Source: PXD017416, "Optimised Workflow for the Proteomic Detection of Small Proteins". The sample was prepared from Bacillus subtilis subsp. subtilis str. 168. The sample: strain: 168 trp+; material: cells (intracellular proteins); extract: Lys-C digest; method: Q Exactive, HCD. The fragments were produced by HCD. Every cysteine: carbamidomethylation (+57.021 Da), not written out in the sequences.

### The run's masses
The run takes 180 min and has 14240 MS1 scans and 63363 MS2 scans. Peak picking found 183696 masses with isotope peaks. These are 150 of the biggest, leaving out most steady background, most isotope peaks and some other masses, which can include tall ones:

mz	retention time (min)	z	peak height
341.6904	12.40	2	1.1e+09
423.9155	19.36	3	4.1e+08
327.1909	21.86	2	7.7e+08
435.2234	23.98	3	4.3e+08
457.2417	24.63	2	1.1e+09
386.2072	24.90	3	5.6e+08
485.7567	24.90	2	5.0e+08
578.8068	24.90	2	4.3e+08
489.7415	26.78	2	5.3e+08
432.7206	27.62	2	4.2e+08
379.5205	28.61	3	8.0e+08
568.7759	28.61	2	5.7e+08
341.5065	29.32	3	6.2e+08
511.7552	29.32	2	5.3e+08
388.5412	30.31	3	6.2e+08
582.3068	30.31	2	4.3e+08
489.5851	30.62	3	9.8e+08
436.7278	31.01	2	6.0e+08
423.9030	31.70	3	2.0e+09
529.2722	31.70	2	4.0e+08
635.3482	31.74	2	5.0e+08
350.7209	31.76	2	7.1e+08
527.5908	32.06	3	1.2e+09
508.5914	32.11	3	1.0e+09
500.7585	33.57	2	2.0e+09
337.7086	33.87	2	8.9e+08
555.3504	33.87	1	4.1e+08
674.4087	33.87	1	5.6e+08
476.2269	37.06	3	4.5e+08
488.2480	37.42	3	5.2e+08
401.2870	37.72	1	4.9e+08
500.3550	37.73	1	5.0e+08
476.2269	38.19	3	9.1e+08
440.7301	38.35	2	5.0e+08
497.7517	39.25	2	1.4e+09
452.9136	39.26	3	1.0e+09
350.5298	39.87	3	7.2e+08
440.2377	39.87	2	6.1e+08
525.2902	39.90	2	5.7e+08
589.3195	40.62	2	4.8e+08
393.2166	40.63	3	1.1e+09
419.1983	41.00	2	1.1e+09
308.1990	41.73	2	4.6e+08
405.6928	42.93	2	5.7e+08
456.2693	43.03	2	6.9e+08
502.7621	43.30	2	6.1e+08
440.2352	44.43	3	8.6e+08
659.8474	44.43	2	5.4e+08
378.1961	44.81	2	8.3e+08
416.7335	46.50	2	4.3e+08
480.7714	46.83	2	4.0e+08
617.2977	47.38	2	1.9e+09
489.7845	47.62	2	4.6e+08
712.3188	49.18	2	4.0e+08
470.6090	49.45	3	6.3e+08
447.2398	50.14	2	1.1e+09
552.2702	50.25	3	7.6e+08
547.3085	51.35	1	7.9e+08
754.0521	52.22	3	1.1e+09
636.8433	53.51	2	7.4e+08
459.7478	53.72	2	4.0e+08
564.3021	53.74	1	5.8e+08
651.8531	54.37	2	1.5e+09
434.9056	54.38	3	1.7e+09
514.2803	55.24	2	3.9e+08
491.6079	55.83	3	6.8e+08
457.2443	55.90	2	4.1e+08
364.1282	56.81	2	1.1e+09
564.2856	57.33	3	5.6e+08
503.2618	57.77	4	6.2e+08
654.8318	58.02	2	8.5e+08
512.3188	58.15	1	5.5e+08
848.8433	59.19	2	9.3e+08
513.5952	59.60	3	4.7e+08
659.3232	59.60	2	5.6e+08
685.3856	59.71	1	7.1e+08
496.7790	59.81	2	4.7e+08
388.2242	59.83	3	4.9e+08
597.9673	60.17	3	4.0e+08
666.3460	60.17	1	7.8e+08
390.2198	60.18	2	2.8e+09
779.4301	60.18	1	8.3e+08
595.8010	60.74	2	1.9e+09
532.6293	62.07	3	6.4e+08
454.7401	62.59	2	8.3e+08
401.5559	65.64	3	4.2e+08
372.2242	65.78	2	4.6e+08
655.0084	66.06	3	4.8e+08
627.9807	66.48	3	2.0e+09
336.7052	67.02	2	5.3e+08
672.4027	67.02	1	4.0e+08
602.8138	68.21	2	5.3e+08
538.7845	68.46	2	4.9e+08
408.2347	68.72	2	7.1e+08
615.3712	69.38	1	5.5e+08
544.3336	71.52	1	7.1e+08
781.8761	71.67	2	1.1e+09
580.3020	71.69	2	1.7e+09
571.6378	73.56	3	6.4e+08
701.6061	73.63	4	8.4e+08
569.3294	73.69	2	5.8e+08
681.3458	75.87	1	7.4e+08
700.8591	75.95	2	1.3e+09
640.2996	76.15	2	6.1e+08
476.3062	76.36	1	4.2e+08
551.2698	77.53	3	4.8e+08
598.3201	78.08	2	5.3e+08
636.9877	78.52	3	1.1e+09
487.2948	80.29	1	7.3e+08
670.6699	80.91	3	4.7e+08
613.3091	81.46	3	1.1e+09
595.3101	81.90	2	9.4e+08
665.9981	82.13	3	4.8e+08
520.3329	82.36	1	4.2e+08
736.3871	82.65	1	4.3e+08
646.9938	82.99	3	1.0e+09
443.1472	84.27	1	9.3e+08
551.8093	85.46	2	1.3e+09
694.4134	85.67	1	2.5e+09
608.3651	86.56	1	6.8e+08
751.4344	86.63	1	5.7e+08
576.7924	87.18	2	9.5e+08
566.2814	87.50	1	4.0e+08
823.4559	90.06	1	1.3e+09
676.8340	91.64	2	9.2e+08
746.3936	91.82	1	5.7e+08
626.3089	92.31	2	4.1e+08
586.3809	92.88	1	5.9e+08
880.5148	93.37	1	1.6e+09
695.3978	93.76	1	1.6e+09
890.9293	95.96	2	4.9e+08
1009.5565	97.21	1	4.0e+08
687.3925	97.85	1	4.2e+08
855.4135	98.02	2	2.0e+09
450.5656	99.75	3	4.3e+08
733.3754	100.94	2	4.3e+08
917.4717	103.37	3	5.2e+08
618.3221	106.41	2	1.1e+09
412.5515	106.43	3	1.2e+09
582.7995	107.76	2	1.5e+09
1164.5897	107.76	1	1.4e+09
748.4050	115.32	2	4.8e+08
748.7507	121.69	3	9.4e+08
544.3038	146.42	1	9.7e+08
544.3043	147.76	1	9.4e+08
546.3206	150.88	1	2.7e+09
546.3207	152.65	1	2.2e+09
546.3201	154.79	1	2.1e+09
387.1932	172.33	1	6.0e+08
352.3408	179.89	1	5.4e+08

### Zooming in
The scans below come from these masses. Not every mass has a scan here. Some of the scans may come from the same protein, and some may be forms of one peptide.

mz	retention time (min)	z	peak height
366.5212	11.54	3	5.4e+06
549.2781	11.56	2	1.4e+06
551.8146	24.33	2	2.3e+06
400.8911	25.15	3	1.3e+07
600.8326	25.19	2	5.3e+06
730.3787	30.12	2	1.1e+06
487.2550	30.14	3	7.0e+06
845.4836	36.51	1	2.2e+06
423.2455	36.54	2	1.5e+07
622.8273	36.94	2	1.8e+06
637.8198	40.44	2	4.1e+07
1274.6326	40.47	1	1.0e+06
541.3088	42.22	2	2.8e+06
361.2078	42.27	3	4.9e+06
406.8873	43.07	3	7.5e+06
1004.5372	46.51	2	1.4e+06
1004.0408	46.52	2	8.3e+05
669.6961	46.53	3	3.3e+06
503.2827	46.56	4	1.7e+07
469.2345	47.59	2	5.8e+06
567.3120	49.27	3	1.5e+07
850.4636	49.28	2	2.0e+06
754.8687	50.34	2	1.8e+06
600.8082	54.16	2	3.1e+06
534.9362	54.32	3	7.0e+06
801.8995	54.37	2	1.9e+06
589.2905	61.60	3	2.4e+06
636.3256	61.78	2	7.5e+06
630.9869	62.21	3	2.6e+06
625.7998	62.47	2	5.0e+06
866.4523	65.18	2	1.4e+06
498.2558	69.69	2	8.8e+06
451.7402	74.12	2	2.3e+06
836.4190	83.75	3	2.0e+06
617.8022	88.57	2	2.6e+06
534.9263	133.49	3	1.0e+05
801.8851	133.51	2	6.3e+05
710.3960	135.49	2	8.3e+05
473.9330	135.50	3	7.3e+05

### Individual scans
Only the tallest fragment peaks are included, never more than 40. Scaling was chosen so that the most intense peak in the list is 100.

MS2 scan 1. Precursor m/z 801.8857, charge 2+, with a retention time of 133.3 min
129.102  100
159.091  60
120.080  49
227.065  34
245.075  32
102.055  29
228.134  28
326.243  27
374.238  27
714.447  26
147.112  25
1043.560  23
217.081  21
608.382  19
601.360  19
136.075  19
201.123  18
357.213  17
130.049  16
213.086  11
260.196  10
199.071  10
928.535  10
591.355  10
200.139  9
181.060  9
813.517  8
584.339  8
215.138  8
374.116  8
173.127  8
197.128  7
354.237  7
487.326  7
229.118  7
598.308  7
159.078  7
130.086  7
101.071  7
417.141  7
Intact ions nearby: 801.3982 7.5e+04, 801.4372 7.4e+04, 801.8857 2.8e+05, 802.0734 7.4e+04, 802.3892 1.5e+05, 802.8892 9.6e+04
Fragment ions:
147.112: y1 +K
260.196: y2 +L
374.238: y3 +N
487.326: y4 +I
601.360: y5 +N
714.447: y6 +I
813.517: y7 +V
928.535: y8 +D
1043.560: y9 +D
245.075: b2 +ED
374.116: b3 +E
129.102: y1-H2O
130.086: y1-NH3
357.213: y3-NH3
584.339: y5-NH3
227.065: b2-H2O
102.055: a1
217.081: a2
200.139: internal-IN-CO
228.134: internal-IN
417.141: internal-WDD
159.091: imm(W)
ID: EDEWDDVININLK (confident)
Source protein: 3-oxoacyl-[acyl-carrier-protein] reductase FabG (fabG, P51831)

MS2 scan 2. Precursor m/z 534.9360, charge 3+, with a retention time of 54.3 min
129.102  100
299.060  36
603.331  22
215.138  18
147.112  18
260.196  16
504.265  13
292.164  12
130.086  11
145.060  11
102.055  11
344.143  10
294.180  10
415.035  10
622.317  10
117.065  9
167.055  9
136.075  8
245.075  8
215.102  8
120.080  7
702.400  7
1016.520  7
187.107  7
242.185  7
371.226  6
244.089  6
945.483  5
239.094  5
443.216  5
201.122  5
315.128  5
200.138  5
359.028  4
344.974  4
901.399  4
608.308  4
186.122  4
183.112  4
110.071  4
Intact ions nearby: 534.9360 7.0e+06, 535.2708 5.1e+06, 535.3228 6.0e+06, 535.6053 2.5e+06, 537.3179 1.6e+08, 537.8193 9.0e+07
Fragment ions:
147.112: y1 +K
260.196: y2 +I
504.265: y4 +DE
603.331: y5 +V
702.400: y6 +V
945.483: y8 +NE
1016.520: y9 +A
145.060: b2 +SG
901.399: b9
129.102: y1-H2O
130.086: y1-NH3
242.185: y2-H2O
371.226: y3-H2O
117.065: a2
315.128: internal-NEA
344.143: internal-VDE
102.055: imm(E)
ID: SGNEAKANEVVDEIK (confident)
Source protein: 3-oxoacyl-[acyl-carrier-protein] reductase FabG (fabG, P51831)

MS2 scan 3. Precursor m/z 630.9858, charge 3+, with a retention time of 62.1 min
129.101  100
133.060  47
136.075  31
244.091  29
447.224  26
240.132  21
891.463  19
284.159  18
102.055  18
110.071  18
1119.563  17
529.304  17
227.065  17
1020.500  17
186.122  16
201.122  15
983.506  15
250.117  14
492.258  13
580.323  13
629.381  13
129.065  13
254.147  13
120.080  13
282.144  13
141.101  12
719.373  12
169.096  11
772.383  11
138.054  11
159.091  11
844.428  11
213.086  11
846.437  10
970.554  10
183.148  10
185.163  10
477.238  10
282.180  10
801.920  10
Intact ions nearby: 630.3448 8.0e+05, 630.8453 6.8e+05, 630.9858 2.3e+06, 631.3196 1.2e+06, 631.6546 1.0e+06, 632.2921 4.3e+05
Fragment ions:
1020.500: y10
1119.563: y11 +V
529.304: b5
772.383: b8 +GAD
844.428: b17 2+
129.101: y1-H2O
186.122: y2-H2O
102.055: a1
ID: EITKGGADVVIDAVGM(+15.99)DGK (doubtful)
Source protein: Uncharacterized zinc-type alcohol dehydrogenase-like protein AdhB (adhB, O06012), if the peptide is right

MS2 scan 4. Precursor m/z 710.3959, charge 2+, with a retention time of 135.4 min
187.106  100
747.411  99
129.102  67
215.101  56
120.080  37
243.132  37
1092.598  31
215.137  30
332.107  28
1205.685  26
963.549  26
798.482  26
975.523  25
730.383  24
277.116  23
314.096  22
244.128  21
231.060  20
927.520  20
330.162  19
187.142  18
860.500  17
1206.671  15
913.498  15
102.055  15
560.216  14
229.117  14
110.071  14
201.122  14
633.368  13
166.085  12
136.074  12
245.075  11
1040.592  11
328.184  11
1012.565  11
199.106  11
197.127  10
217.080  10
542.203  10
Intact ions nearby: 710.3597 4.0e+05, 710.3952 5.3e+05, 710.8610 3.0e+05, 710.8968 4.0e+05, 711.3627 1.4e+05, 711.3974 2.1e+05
Fragment ions:
166.085: y1 +F
963.549: y8
1092.598: y9 +E
1205.685: y10 +L
215.101: b2 +DV
328.184: b3 +L
913.498: b8
1012.565: b9 +V
277.116: y2-H2O
187.106: a2
102.055: imm(E)
120.080: imm(F)
ID: DVLETARKVLEF (confident)
Source protein: Pyruvate dehydrogenase E1 component subunit beta (pdhB, P21882)

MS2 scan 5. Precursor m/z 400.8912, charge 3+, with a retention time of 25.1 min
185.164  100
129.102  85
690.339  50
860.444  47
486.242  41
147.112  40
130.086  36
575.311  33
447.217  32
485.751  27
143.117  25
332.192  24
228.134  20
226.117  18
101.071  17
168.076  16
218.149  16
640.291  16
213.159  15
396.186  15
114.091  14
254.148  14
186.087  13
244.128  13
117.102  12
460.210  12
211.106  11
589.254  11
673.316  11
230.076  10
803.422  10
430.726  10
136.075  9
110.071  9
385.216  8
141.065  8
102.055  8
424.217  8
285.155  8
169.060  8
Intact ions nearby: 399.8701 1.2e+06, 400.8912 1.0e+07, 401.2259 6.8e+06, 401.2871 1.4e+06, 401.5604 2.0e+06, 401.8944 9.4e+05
Fragment ions:
147.112: y1 +K
218.149: y2 +A
332.192: y3 +N
447.217: y4 +D
575.311: y5 +K
690.339: y6 +D
803.422: y7 +I
860.444: y8 +G
430.726: y8 2+
213.159: b2 +LV
129.102: y1-H2O
130.086: y1-NH3
673.316: y6-NH3
485.751: y9-H2O 2+
486.242: y9-NH3 2+
185.164: a2
186.087: internal-QG
228.134: internal-VQ
230.076: internal-DN
244.128: internal-DK
285.155: internal-VQG
101.071: imm(Q)
ID: LVQGIDKDNAK (confident)
Source protein: Nucleotide-binding protein BSU11020 (yitK, O06746)

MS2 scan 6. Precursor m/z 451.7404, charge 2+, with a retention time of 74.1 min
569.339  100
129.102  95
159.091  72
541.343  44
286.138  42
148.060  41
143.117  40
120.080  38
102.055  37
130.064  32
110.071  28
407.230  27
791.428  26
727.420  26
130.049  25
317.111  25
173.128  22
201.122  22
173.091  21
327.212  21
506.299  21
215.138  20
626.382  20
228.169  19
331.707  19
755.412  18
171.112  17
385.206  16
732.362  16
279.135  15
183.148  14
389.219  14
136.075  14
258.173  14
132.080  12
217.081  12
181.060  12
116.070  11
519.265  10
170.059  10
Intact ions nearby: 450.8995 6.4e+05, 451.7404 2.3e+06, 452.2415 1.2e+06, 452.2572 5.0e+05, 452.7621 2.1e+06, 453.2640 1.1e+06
Fragment ions:
148.060: y1 +E
732.362: y5
171.112: b2 +AV
327.212: b3 +R
569.339: b5 +LE
755.412: b6 +W
130.049: y1-H2O
143.117: a2
541.343: a5
727.420: a6
102.055: imm(E)
159.091: imm(W)
ID: AVRLEWE (fairly confident)
Source protein: Orotidine 5'-phosphate decarboxylase (pyrF, P25971)

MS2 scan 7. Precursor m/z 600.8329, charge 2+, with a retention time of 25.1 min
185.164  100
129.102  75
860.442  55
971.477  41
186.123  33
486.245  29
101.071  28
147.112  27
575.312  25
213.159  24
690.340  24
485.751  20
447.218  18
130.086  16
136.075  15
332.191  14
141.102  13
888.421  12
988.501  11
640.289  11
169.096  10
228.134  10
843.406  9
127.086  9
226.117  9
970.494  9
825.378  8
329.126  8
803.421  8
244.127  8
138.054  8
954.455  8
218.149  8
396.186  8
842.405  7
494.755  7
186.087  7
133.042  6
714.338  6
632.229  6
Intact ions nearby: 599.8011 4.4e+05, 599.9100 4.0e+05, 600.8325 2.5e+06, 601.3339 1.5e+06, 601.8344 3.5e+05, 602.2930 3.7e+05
Same neutral mass as scan 5, in a different charge state and at about the same time. The peaks in common include scan 5's y1, y2, y3, y4, y5, y6, y7 and y8.
Fragment ions:
147.112: y1 +K
218.149: y2 +A
332.191: y3 +N
447.218: y4 +D
575.312: y5 +K
690.340: y6 +D
803.421: y7 +I
860.442: y8 +G
988.501: y9 +Q
494.755: y9 2+
213.159: b2 +LV
129.102: y1-H2O
130.086: y1-NH3
970.494: y9-H2O
971.477: y9-NH3
485.751: y9-H2O 2+
486.245: y9-NH3 2+
185.164: a2
186.087: internal-QG
228.134: internal-VQ
244.127: internal-DK
101.071: imm(Q)
ID: LVQGIDKDNAK (confident)
Source protein: Nucleotide-binding protein BSU11020 (yitK, O06746)

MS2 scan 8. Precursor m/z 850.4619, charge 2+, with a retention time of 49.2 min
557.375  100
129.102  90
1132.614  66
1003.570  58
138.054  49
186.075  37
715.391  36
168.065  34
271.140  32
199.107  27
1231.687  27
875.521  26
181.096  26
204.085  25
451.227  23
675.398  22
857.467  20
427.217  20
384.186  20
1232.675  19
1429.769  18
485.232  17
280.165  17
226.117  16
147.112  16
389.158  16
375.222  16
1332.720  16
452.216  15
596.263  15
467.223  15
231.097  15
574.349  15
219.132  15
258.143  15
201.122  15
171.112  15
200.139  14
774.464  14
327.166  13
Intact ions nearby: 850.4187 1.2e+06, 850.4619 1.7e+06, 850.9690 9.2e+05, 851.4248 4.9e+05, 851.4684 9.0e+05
Fragment ions:
147.112: y1 +K
375.222: y3 +VE
574.349: y5 +AK
675.398: y6 +T
774.464: y7 +V
875.521: y8 +T
1003.570: y10 +GA
1132.614: y11 +E
1231.687: y12 +V
1332.720: y13 +T
1429.769: y14 +P
715.391: y14 2+
271.140: b3 +VGN
258.143: y2-H2O
451.227: b5-H2O
452.216: b5-NH3
129.102: a2
171.112: internal-PT-CO
181.096: internal-PT-H2O
199.107: internal-PT
200.139: internal-AK
201.122: internal-TV
427.217: internal-PTVE
ID: VGNPTVEGATVTAKVEK (confident)
Source protein: Large ribosomal subunit protein bL21 (rplU, P26908)

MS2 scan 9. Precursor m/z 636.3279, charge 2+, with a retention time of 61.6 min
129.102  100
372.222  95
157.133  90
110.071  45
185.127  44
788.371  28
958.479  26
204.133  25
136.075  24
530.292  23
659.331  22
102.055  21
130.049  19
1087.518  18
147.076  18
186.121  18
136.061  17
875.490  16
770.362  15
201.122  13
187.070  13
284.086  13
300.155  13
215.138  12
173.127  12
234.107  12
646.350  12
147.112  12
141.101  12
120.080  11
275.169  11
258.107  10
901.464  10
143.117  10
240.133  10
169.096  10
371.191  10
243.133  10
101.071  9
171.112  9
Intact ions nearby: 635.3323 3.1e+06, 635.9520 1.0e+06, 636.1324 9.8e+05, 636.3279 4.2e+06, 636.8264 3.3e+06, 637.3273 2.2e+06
Fragment ions:
147.112: y1 +K
204.133: y2 +G
275.169: y3 +A
372.222: y4 +P
530.292: y6 +GT
659.331: y7 +E
788.371: y8 +E
901.464: y9 +L
958.479: y10 +G
1087.518: y11 +E
185.127: b2 +AL
371.191: b4 +EG
129.102: y1-H2O
186.121: y2-H2O
770.362: y8-H2O
157.133: a2
141.101: internal-PA-CO
143.117: internal-GL-CO
169.096: internal-PA
171.112: internal-GL
187.070: internal-EG
215.138: internal-LE-CO
243.133: internal-LE
300.155: internal-LEG
102.055: imm(E)
ID: ALEGLEEGTPAGK (confident)
Source protein: Orotidine 5'-phosphate decarboxylase (pyrF, P25971)

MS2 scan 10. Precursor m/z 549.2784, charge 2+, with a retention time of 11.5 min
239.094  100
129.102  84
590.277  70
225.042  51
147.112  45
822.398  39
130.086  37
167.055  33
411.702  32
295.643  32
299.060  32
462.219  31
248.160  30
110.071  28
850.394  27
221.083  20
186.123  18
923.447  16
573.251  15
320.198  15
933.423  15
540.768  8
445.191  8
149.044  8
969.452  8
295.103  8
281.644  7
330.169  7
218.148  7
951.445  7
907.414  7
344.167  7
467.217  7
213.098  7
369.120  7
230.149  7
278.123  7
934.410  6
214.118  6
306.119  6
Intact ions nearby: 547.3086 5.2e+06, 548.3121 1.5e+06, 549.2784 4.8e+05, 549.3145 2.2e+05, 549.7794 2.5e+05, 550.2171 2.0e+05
Fragment ions:
147.112: y1 +K
248.160: y2 +T
306.119: b3 +(-17.03)-QGH
462.219: b4 +R
590.277: b5 +Q
295.643: b5 2+
344.167: b6 2+ +P
850.394: b7 +Y
951.445: b8 +T
129.102: y1-H2O
130.086: y1-NH3
230.149: y2-H2O
445.191: b4-NH3
573.251: b5-NH3
933.423: b8-H2O
934.410: b8-NH3
467.217: b8-H2O 2+
278.123: a3
822.398: a7
923.447: a8
540.768: precursor-NH3 2+
110.071: imm(H)
ID: (-17.03)-QGHRQPYTK (confident)
Source protein: Large ribosomal subunit protein bL21 (rplU, P26908)

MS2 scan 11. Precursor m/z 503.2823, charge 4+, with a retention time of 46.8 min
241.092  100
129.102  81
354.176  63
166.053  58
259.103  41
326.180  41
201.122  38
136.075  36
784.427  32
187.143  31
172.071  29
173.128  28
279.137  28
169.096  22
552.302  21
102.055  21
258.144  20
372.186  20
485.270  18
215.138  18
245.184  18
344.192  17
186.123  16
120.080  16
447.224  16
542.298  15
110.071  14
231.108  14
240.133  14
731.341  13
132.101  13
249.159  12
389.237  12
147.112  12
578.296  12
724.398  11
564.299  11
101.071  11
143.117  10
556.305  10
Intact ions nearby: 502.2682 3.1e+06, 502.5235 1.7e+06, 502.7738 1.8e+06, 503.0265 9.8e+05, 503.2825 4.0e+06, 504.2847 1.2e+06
Fragment ions:
147.112: y1 +K
389.237: y3 +IE
552.302: y4 +Y
344.192: b4
564.299: b11 2+
129.102: y1-H2O
258.144: y2-H2O
326.180: b4-H2O
101.071: imm(Q)
102.055: imm(E)
136.075: imm(Y)
ID: TGGKQIKVEEGQTVYIEK with an M+3 precursor (leaning)
Source protein: Large ribosomal subunit protein bL21 (rplU, P26908), if the peptide is right

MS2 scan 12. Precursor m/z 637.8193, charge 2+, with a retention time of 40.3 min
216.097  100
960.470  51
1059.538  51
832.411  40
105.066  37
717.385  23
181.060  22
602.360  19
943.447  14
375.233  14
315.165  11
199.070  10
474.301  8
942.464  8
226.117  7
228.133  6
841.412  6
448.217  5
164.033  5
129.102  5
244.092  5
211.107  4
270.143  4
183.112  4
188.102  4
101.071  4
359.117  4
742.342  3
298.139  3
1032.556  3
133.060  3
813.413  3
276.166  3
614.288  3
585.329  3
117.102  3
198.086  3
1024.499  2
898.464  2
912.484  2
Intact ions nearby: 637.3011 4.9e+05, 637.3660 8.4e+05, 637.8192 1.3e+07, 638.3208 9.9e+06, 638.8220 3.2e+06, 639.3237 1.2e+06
Fragment ions:
375.233: y3 +RVT
474.301: y4 +V
602.360: y5 +Q
717.385: y6 +D
832.411: y7 +D
960.470: y8 +Q
1059.538: y9 +V
216.097: b2 +SQ
315.165: b3 +V
585.329: y5-NH3
942.464: y8-H2O
943.447: y8-NH3
198.086: b2-H2O
199.070: b2-NH3
298.139: b3-NH3
188.102: a2
228.133: internal-QV
244.092: internal-QD
359.117: internal-QDD
101.071: imm(Q)
ID: SQVQDDQVRVT (confident)
Source protein: Nucleotide-binding protein BSU11020 (yitK, O06746)

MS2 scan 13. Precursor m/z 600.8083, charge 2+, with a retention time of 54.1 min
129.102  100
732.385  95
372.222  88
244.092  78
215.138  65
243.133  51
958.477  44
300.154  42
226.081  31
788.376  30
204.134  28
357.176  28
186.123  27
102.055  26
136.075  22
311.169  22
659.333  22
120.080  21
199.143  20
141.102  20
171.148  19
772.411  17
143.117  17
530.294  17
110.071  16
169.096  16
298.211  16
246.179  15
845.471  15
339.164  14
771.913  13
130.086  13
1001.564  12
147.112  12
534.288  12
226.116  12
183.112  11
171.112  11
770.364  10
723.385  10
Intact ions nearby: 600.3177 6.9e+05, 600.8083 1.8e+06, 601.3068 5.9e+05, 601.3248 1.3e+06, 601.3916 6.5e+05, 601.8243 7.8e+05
Against scan 9, the neutral mass is about 71.04 Da lighter. The peaks in common include that scan's y1, y2, y4, y6, y7, y8 and y10. Moved by the same mass: that scan's b4 to 300.154 (b3 here).
Fragment ions:
147.112: y1 +K
204.134: y2 +G
372.222: y4 +PA
530.294: y6 +GT
659.333: y7 +E
788.376: y8 +E
958.477: y10 +GL
243.133: b2 +LE
300.154: b3 +G
129.102: y1-H2O
130.086: y1-NH3
186.123: y2-H2O
770.364: y8-H2O
215.138: a2
226.116: internal-PAG
102.055: imm(E)
ID: LEGLEEGTPAGK (confident)
Source protein: Orotidine 5'-phosphate decarboxylase (pyrF, P25971)

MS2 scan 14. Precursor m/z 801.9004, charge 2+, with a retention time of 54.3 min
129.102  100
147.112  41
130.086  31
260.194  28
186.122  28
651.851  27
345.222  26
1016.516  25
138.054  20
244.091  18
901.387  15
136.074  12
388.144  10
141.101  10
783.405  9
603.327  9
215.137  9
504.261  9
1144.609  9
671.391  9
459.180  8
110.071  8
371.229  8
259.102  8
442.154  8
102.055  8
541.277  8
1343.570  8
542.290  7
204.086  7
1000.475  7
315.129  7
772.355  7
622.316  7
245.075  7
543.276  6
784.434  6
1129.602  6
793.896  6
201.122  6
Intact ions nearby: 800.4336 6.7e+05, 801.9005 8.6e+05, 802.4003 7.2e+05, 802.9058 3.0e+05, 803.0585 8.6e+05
The same neutral mass as scan 2, in a different charge state and at about the same time. The peaks in common include that scan's b9, y1, y2, y4, y5 and y9.
Fragment ions:
147.112: y1 +K
260.194: y2 +I
504.261: y4 +DE
603.327: y5 +V
1016.516: y9
1144.609: y10 +K
259.102: b3 +SGN
388.144: b4 +E
459.180: b5 +A
772.355: b8 +KAN
901.387: b9 +E
1000.475: b10 +V
129.102: y1-H2O
130.086: y1-NH3
371.229: y3-H2O
442.154: b5-NH3
315.129: internal-NEA
102.055: imm(E)
ID: SGNEAKANEVVDEIK (confident)
Source protein: 3-oxoacyl-[acyl-carrier-protein] reductase FabG (fabG, P51831)

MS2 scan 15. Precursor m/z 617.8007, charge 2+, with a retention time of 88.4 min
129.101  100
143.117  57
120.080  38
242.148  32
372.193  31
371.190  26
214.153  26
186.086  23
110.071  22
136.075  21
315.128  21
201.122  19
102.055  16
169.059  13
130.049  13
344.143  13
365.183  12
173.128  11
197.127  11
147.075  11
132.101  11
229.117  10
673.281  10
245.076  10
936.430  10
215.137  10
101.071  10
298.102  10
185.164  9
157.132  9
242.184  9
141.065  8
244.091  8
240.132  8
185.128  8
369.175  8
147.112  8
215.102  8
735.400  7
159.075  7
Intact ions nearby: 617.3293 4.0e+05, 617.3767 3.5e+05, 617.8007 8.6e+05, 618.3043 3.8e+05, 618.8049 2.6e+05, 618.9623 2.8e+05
Fragment ions:
365.183: y3 +KSM
186.086: b2 +AN
315.128: b3 +E
169.059: b2-NH3
298.102: b3-NH3
102.055: imm(E)
ID: ANEVVDEIKSM (tentative)
Source protein: 3-oxoacyl-[acyl-carrier-protein] reductase FabG (fabG, P51831), if the peptide is right

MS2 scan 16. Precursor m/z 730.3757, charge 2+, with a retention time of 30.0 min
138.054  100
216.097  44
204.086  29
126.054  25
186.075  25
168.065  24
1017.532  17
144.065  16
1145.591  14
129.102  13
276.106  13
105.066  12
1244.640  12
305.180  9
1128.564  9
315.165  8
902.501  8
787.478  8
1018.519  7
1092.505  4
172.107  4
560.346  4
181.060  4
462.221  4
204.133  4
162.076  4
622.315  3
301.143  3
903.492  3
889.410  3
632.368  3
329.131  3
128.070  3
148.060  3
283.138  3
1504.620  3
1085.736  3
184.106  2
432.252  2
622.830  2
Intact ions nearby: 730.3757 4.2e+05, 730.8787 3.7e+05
Compared with scan 12, the neutral mass is about 185.11 Da heavier. Shared peaks include scan 12's b2 and b3. Shifted by that mass: that scan's y3 to 560.346 (y5 here), y5 to 787.478 (y7 here), y6 to 902.501 (y8 here), y7 to 1017.532 (y9 here), y8 to 1145.591 (y10 here).
Fragment ions:
204.133: y2 +GK
305.180: y3 +T
560.346: y5 +RV
787.478: y7 +QV
902.501: y8 +D
1017.532: y9 +D
1145.591: y10 +Q
1244.640: y11 +V
622.830: y11 2+
216.097: b2 +SQ
315.165: b3 +V
129.102: y1-H2O
1128.564: y10-NH3
ID: SQVQDDQVRVTGK (confident)
Source protein: Nucleotide-binding protein BSU11020 (yitK, O06746)

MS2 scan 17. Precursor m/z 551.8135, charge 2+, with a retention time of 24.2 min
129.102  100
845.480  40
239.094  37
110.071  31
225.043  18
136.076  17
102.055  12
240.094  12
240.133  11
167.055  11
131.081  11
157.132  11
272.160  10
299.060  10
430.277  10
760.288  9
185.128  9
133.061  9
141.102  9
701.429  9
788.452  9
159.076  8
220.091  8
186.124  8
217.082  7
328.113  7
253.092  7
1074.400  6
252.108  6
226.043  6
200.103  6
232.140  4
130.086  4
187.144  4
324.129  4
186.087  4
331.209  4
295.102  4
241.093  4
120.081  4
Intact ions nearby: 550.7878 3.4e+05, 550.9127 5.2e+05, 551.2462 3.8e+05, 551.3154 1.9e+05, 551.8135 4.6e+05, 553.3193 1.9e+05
Fragment ions:
232.140: y2 +GR
331.209: y3 +V
430.277: y4 +V
701.429: y7 +SAI
845.480: y9 +GS
240.133: b2-H2O
102.055: a1
ID: EKGSSAIVVGR (confident)
Source protein: Orotidine 5'-phosphate decarboxylase (pyrF, P25971)

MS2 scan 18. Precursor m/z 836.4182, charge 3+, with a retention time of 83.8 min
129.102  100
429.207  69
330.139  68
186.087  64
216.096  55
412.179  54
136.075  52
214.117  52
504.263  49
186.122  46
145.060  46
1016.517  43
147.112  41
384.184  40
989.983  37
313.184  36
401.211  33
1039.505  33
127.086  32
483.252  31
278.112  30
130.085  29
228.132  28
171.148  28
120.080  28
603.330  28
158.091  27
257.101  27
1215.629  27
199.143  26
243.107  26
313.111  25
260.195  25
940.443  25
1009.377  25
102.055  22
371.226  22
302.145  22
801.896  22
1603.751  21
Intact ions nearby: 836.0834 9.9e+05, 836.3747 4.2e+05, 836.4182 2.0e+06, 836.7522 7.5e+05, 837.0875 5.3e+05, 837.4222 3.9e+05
Fragment ions:
147.112: y1 +K
260.195: y2 +I
504.263: y4 +DE
603.330: y5 +V
1016.517: y9
801.896: y15 2+
940.443: y17 2+ +NY
989.983: y18 2+ +V
145.060: b2 +SG
216.096: b3 +A
330.139: b4 +N
429.207: b5 +V
129.102: y1-H2O
130.085: y1-NH3
371.226: y3-H2O
313.111: b4-NH3
412.179: b5-NH3
302.145: a4
401.211: a5
158.091: internal-AN-CO
171.148: internal-VV-CO
186.087: internal-AN
186.122: internal-NV-CO
199.143: internal-VV
214.117: internal-NV
243.107: internal-GAN
278.112: internal-NY
313.184: internal-NVV
102.055: imm(E)
136.075: imm(Y)
ID: SGANVVVNYSGNEAKANEVVDEIK with an M+1 precursor (confident)
Source protein: 3-oxoacyl-[acyl-carrier-protein] reductase FabG (fabG, P51831)

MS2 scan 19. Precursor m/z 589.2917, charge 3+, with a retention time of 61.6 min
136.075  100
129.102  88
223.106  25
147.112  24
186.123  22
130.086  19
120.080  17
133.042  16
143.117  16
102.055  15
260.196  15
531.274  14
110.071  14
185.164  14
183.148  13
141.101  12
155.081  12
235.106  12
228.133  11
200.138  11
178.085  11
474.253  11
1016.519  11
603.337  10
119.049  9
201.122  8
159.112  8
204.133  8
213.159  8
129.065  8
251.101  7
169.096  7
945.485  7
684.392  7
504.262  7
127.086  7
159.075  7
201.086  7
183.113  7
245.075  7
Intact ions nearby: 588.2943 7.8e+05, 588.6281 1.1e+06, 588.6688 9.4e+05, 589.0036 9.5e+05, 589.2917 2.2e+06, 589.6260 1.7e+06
Compared with scan 14, the neutral mass is about 163.07 Da heavier. The peaks in common include scan 14's y1, y2, y4, y5 and y9.
Fragment ions:
147.112: y1 +K
260.196: y2 +I
504.262: y4 +DE
603.337: y5 +V
945.485: y8 +NEV
1016.519: y9 +A
251.101: b2 +YS
129.102: y1-H2O
130.086: y1-NH3
684.392: y6-H2O
223.106: a2
102.055: imm(E)
136.075: imm(Y)
ID: YSGNEAKANEVVDEIK (fairly confident)
Source protein: 3-oxoacyl-[acyl-carrier-protein] reductase FabG (fabG, P51831)

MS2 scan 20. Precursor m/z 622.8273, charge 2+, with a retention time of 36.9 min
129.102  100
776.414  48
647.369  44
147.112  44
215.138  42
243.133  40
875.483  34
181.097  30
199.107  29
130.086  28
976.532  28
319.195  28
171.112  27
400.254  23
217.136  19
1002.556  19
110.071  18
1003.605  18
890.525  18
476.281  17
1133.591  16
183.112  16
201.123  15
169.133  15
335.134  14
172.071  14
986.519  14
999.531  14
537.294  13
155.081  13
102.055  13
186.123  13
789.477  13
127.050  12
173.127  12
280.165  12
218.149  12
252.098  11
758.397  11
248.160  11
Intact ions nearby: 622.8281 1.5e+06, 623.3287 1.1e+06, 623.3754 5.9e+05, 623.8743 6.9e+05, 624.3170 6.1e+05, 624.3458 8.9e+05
Relative to scan 8, the neutral mass is about 455.27 Da lighter. Shared peaks include scan 8's y1. Moved by the same mass: scan 8's y7 to 319.195 (y3 here), y12 to 776.414 (y8 here).
Fragment ions:
147.112: y1 +K
218.149: y2 +A
319.195: y3 +T
647.369: y7
776.414: y8 +E
875.483: y9 +V
976.532: y10 +T
537.294: y11 2+ +P
172.071: b2 +GN
129.102: y1-H2O
130.086: y1-NH3
201.123: y2-NH3
400.254: y4-H2O
758.397: y8-H2O
252.098: b3-NH3
102.055: imm(E)
ID: GNPTVEGATVTAK (confident)
Source protein: Large ribosomal subunit protein bL21 (rplU, P26908)

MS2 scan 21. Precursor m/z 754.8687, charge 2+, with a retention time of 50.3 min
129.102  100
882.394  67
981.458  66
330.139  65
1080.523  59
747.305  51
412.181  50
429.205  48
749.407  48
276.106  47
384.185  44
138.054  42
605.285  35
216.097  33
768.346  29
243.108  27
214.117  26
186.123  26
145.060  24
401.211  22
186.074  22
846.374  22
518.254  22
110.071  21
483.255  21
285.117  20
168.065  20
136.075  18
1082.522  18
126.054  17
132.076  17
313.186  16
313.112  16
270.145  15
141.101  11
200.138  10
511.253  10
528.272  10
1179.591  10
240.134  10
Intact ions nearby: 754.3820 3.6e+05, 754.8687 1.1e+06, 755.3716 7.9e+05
Fragment ions:
518.254: y5
605.285: y6 +S
768.346: y7 +Y
882.394: y8 +N
981.458: y9 +V
1080.523: y10 +V
1179.591: y11 +V
145.060: b2 +SG
216.097: b3 +A
330.139: b4 +N
429.205: b5 +V
528.272: b6 +V
129.102: y1-H2O
200.138: y2-H2O
313.112: b4-NH3
412.181: b5-NH3
511.253: b6-NH3
401.211: a5
186.123: internal-NV-CO
214.117: internal-NV
243.108: internal-GAN
313.186: internal-NVV
136.075: imm(Y)
ID: SGANVVVNYSGNEAK (confident)
Source protein: 3-oxoacyl-[acyl-carrier-protein] reductase FabG (fabG, P51831)

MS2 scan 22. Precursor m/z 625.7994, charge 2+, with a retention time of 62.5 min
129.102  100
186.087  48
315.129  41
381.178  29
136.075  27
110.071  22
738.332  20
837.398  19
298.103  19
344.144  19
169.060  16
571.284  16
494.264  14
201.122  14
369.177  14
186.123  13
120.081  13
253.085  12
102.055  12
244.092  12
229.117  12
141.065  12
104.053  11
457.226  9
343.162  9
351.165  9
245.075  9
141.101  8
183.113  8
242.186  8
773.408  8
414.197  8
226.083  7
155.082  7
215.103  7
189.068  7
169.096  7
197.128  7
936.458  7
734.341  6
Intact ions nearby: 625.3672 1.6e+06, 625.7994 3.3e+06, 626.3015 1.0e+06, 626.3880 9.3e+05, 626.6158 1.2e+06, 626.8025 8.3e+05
Fragment ions:
253.085: y2 +SM(+15.99)
381.178: y3 +K
494.264: y4 +I
738.332: y6 +DE
837.398: y7 +V
936.458: y8 +V
186.087: b2 +AN
315.129: b3 +E
414.197: b4 +V
169.060: b2-NH3
298.103: b3-NH3
343.162: internal-NEV
344.144: internal-VDE
457.226: internal-VDEI
102.055: imm(E)
104.053: imm(M)
ID: ANEVVDEIKSM(+15.99) (confident)
Source protein: 3-oxoacyl-[acyl-carrier-protein] reductase FabG (fabG, P51831)

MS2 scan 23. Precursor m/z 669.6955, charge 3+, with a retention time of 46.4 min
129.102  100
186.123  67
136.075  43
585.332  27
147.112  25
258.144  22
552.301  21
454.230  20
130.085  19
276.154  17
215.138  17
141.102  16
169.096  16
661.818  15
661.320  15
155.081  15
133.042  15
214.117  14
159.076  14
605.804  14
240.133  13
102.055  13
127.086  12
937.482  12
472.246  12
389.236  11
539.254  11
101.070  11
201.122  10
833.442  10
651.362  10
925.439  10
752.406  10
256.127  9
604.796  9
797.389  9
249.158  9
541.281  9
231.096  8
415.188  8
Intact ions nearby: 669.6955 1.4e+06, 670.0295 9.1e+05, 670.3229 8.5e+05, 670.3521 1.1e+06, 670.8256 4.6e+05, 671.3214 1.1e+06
Fragment ions:
147.112: y1 +K
276.154: y2 +E
389.236: y3 +I
552.301: y4 +Y
651.362: y5 +V
752.406: y6 +T
937.482: y8 +GQ
159.076: b2 +TG
472.246: b5 +GKQ
585.332: b6 +I
129.102: y1-H2O
130.085: y1-NH3
258.144: y2-H2O
454.230: b5-H2O
101.070: imm(Q)
102.055: imm(E)
136.075: imm(Y)
ID: TGGKQIKVEEGQTVYIEK (confident)
Source protein: Large ribosomal subunit protein bL21 (rplU, P26908)

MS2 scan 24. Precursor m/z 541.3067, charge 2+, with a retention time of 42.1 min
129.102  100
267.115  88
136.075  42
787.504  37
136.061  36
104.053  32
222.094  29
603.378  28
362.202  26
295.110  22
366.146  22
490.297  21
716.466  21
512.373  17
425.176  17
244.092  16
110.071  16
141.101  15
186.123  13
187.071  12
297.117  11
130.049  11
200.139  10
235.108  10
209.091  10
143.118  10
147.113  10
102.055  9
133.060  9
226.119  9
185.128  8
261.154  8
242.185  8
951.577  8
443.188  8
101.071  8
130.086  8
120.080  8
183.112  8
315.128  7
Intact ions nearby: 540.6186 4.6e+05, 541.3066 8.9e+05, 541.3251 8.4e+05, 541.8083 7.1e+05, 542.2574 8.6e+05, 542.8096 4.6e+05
Fragment ions:
147.113: y1 +K
261.154: y3 +GG
362.202: y4 +T
490.297: y5 +K
603.378: y6 +I
716.466: y7 +I
787.504: y8 +A
295.110: b2 +MY
366.146: b3 +A
129.102: y1-H2O
130.086: y1-NH3
186.123: y2-H2O
267.115: a2
185.128: internal-AI
235.108: internal-YA
242.185: internal-IK
104.053: imm(M)
136.075: imm(Y)
ID: MYAIIKTGGK (confident)
Source protein: Large ribosomal subunit protein bL21 (rplU, P26908)

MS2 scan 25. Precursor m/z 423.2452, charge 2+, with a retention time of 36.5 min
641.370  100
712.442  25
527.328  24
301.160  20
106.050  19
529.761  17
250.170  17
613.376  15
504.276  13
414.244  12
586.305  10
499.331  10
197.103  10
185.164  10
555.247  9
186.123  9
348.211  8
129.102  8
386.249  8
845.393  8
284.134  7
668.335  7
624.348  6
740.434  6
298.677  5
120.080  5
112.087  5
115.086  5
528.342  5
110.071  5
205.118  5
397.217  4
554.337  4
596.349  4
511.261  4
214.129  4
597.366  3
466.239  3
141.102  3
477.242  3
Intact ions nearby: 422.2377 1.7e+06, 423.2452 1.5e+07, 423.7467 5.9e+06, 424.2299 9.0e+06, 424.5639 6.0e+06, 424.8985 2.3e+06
Fragment ions:
106.050: y1 +S
205.118: y2 +V
301.160: b3 +SGR
414.244: b4 +I
527.328: b5 +I
641.370: b6 +N
740.434: b7 +V
284.134: b3-NH3
397.217: b4-NH3
624.348: b6-NH3
386.249: a4
499.331: a5
613.376: a6
712.442: a7
214.129: internal-GR
112.087: imm(R-NH3)
ID: SGRIINVS (confident)
Source protein: 3-oxoacyl-[acyl-carrier-protein] reductase FabG (fabG, P51831)

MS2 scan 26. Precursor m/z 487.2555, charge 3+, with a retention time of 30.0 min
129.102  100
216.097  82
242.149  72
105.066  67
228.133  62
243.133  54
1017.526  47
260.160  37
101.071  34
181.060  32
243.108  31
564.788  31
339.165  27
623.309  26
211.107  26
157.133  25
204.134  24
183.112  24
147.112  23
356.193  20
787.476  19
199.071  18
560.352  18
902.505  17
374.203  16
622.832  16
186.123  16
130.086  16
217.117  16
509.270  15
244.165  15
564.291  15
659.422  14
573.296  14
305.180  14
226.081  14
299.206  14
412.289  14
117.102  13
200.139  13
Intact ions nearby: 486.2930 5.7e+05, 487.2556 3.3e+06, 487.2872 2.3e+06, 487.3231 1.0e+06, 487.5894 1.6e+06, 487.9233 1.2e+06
Same neutral mass as scan 16, in a different charge state and at about the same time. The peaks in common include that scan's b2, y2, y3, y5, y7, y8, y9 and y11 2+.
Fragment ions:
147.112: y1 +K
204.134: y2 +G
305.180: y3 +T
560.352: y5 +RV
659.422: y6 +V
787.476: y7 +Q
902.505: y8 +D
1017.526: y9 +D
509.270: y9 2+
573.296: y10 2+ +Q
622.832: y11 2+ +V
216.097: b2 +SQ
129.102: y1-H2O
130.086: y1-NH3
186.123: y2-H2O
564.291: y10-H2O 2+
564.788: y10-NH3 2+
199.071: b2-NH3
356.193: internal-QVQ
101.071: imm(Q)
ID: SQVQDDQVRVTGK (confident)
Source protein: Nucleotide-binding protein BSU11020 (yitK, O06746)

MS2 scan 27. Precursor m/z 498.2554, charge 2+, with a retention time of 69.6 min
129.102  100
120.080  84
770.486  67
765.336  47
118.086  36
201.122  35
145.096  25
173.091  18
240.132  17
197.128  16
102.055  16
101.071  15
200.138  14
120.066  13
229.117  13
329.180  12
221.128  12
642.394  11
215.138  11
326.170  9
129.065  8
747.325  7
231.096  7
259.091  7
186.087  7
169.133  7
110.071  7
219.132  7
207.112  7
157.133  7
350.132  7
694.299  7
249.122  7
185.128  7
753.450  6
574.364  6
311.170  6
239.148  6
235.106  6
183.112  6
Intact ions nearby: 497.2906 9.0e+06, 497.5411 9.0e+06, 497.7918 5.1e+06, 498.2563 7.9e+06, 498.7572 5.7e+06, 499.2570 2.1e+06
Fragment ions:
118.086: y1 +V
200.138: b2 +AK
329.180: b3 +E
765.336: b7
183.112: b2-NH3
311.170: b3-H2O
747.325: b7-H2O
350.132: internal-SFD
102.055: imm(E)
120.080: imm(F)
ID: AKESSFDIV (confident)
Source protein: Nucleotide-binding protein BSU11020 (yitK, O06746)

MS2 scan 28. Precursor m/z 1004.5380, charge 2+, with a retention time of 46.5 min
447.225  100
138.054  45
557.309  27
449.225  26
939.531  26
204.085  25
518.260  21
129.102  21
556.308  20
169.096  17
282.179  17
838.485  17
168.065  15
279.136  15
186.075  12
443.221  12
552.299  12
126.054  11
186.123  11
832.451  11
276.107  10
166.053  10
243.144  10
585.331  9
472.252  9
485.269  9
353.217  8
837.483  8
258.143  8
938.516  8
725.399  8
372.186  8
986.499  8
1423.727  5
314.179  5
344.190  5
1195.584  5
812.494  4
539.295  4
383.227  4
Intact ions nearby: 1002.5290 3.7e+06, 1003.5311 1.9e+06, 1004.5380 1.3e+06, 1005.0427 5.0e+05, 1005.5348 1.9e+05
Fragment ions:
552.299: y4
1195.584: y10
832.451: y14 2+
344.190: b4
472.252: b5 +Q
585.331: b6 +I
812.494: b8 +KV
129.102: y1-H2O
258.143: y2-H2O
ID: TGGKQIKVEEGQTVYIEK with an M+1 precursor (leaning) or TGGKQIKVEEGQ(+0.98)TVYIEK (doubtful)
Deamidation and a 13C precursor both add about 1 Da.
Source protein: Large ribosomal subunit protein bL21 (rplU, P26908), if the peptide is right

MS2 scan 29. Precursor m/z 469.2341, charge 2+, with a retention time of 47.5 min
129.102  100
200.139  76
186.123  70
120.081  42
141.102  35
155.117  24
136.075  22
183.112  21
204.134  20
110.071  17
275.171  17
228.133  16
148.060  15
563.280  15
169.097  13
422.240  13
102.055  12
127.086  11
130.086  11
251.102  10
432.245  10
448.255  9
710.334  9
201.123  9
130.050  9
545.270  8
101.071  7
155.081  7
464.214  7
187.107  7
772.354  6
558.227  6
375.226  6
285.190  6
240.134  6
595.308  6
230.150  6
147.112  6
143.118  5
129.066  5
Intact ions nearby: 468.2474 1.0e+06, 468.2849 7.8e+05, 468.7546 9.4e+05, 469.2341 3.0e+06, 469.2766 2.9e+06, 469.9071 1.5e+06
Fragment ions:
148.060: y1 +E
375.226: y3 +KV
432.245: y4 +G
595.308: y5 +Y
710.334: y6 +D
228.133: b2 +NI
130.050: y1-H2O
200.139: a2
285.190: internal-GKV
448.255: internal-YGKV
464.214: internal-DYGK
102.055: imm(E)
136.075: imm(Y)
ID: NIDYGKVE (fairly confident)
Source protein: Nucleotide-binding protein BSU11020 (yitK, O06746)

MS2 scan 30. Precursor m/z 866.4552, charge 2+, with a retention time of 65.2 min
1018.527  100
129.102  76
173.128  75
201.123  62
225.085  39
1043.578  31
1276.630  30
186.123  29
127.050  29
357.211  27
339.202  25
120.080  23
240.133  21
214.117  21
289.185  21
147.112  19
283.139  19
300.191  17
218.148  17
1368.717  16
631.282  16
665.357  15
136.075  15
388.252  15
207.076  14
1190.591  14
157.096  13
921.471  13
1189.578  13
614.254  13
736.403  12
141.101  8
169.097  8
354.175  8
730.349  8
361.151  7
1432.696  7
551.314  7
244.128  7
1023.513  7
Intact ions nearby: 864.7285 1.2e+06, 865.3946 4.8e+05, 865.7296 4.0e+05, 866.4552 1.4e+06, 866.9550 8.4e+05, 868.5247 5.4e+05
Fragment ions:
147.112: y1 +K
218.148: y2 +A
289.185: y3 +A
388.252: y4 +V
551.314: y5 +Y
665.357: y6 +N
736.403: y7 +A
921.471: y9 +GQ
1018.527: y10 +P
1189.578: y12 +GN
1276.630: y13 +S
1432.696: y15 +GV
201.123: b2 +SI
300.191: b3 +V
357.211: b4 +G
129.102: y1-H2O
339.202: b4-H2O
173.128: a2
157.096: internal-VG
244.128: internal-GVS
283.139: internal-PGQ
354.175: internal-PGQA
631.282: internal-PGQANY
136.075: imm(Y)
1190.591: y12 isotope
ID: SIVGVSGNPGQANYVAAK (confident)
Source protein: 3-oxoacyl-[acyl-carrier-protein] reductase FabG (fabG, P51831)

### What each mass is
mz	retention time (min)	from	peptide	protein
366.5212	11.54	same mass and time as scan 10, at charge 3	(-17.03)-QGHRQPYTK	rplU
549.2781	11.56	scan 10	(-17.03)-QGHRQPYTK	rplU
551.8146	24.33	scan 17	EKGSSAIVVGR	pyrF
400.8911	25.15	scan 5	LVQGIDKDNAK	yitK
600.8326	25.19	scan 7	LVQGIDKDNAK	yitK
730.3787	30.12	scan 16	SQVQDDQVRVTGK	yitK
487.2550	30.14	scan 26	SQVQDDQVRVTGK	yitK
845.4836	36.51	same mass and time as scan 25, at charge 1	SGRIINVS	fabG
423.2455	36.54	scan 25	SGRIINVS	fabG
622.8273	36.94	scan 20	GNPTVEGATVTAK	rplU
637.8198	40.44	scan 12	SQVQDDQVRVT	yitK
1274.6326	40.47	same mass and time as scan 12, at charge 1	SQVQDDQVRVT	yitK
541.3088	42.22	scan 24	MYAIIKTGGK	rplU
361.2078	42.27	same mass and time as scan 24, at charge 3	MYAIIKTGGK	rplU
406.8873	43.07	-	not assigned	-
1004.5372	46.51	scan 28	TGGKQIKVEEGQTVYIEK with an M+1 precursor (uncertain)	rplU, if the peptide is right
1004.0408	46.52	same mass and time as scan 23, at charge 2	TGGKQIKVEEGQTVYIEK	rplU
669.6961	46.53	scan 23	TGGKQIKVEEGQTVYIEK	rplU
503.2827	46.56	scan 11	TGGKQIKVEEGQTVYIEK with an M+3 precursor (uncertain)	rplU, if the peptide is right
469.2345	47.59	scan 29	NIDYGKVE	yitK
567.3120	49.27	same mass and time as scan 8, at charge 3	VGNPTVEGATVTAKVEK	rplU
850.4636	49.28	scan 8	VGNPTVEGATVTAKVEK	rplU
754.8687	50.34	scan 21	SGANVVVNYSGNEAK	fabG
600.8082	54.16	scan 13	LEGLEEGTPAGK	pyrF
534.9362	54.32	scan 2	SGNEAKANEVVDEIK	fabG
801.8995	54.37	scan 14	SGNEAKANEVVDEIK	fabG
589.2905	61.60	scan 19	YSGNEAKANEVVDEIK	fabG
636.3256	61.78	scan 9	ALEGLEEGTPAGK	pyrF
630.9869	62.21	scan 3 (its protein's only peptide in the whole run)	EITKGGADVVIDAVGM(+15.99)DGK (only a guess)	adhB, if the peptide is right (rests on one peptide)
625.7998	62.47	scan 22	ANEVVDEIKSM(+15.99)	fabG
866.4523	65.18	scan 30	SIVGVSGNPGQANYVAAK	fabG
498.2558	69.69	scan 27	AKESSFDIV	yitK
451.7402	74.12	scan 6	AVRLEWE	pyrF
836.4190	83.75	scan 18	SGANVVVNYSGNEAKANEVVDEIK with an M+1 precursor	fabG
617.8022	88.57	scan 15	ANEVVDEIKSM (only a guess)	fabG, if the peptide is right
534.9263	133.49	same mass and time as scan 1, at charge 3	EDEWDDVININLK	fabG
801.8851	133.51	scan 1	EDEWDDVININLK	fabG
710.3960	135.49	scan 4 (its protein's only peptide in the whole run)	DVLETARKVLEF	pdhB (rests on one peptide)
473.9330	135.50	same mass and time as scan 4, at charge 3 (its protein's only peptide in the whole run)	DVLETARKVLEF	pdhB (rests on one peptide)

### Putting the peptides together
- Scans 1, 2, 14, 18, 19, 21, 22, 25 and 30: 8 peptides of 3-oxoacyl-[acyl-carrier-protein] reductase FabG (fabG, P51831). These scans cover residues 27-52, 103-115 and 133-158 of its 246 residues. Scan 15 may belong here too.
- Scans 5, 7, 12, 16, 26, 27 and 29: 5 peptides of Nucleotide-binding protein BSU11020 (yitK, O06746). These scans cover residues 2-10, 79-86, 99-109 and 124-136 of its 163 residues.
- Scans 6, 9, 13 and 17: 4 peptides of Orotidine 5'-phosphate decarboxylase (pyrF, P25971). These scans cover residues 99-111, 205-215 and 229-235 of its 239 residues.
- Scans 8, 10, 20, 23 and 24: 5 peptides of Large ribosomal subunit protein bL21 (rplU, P26908). These scans cover residues 1-24, 48-64 and 86-94 of its 102 residues. Scans 11 and 28 may belong here too.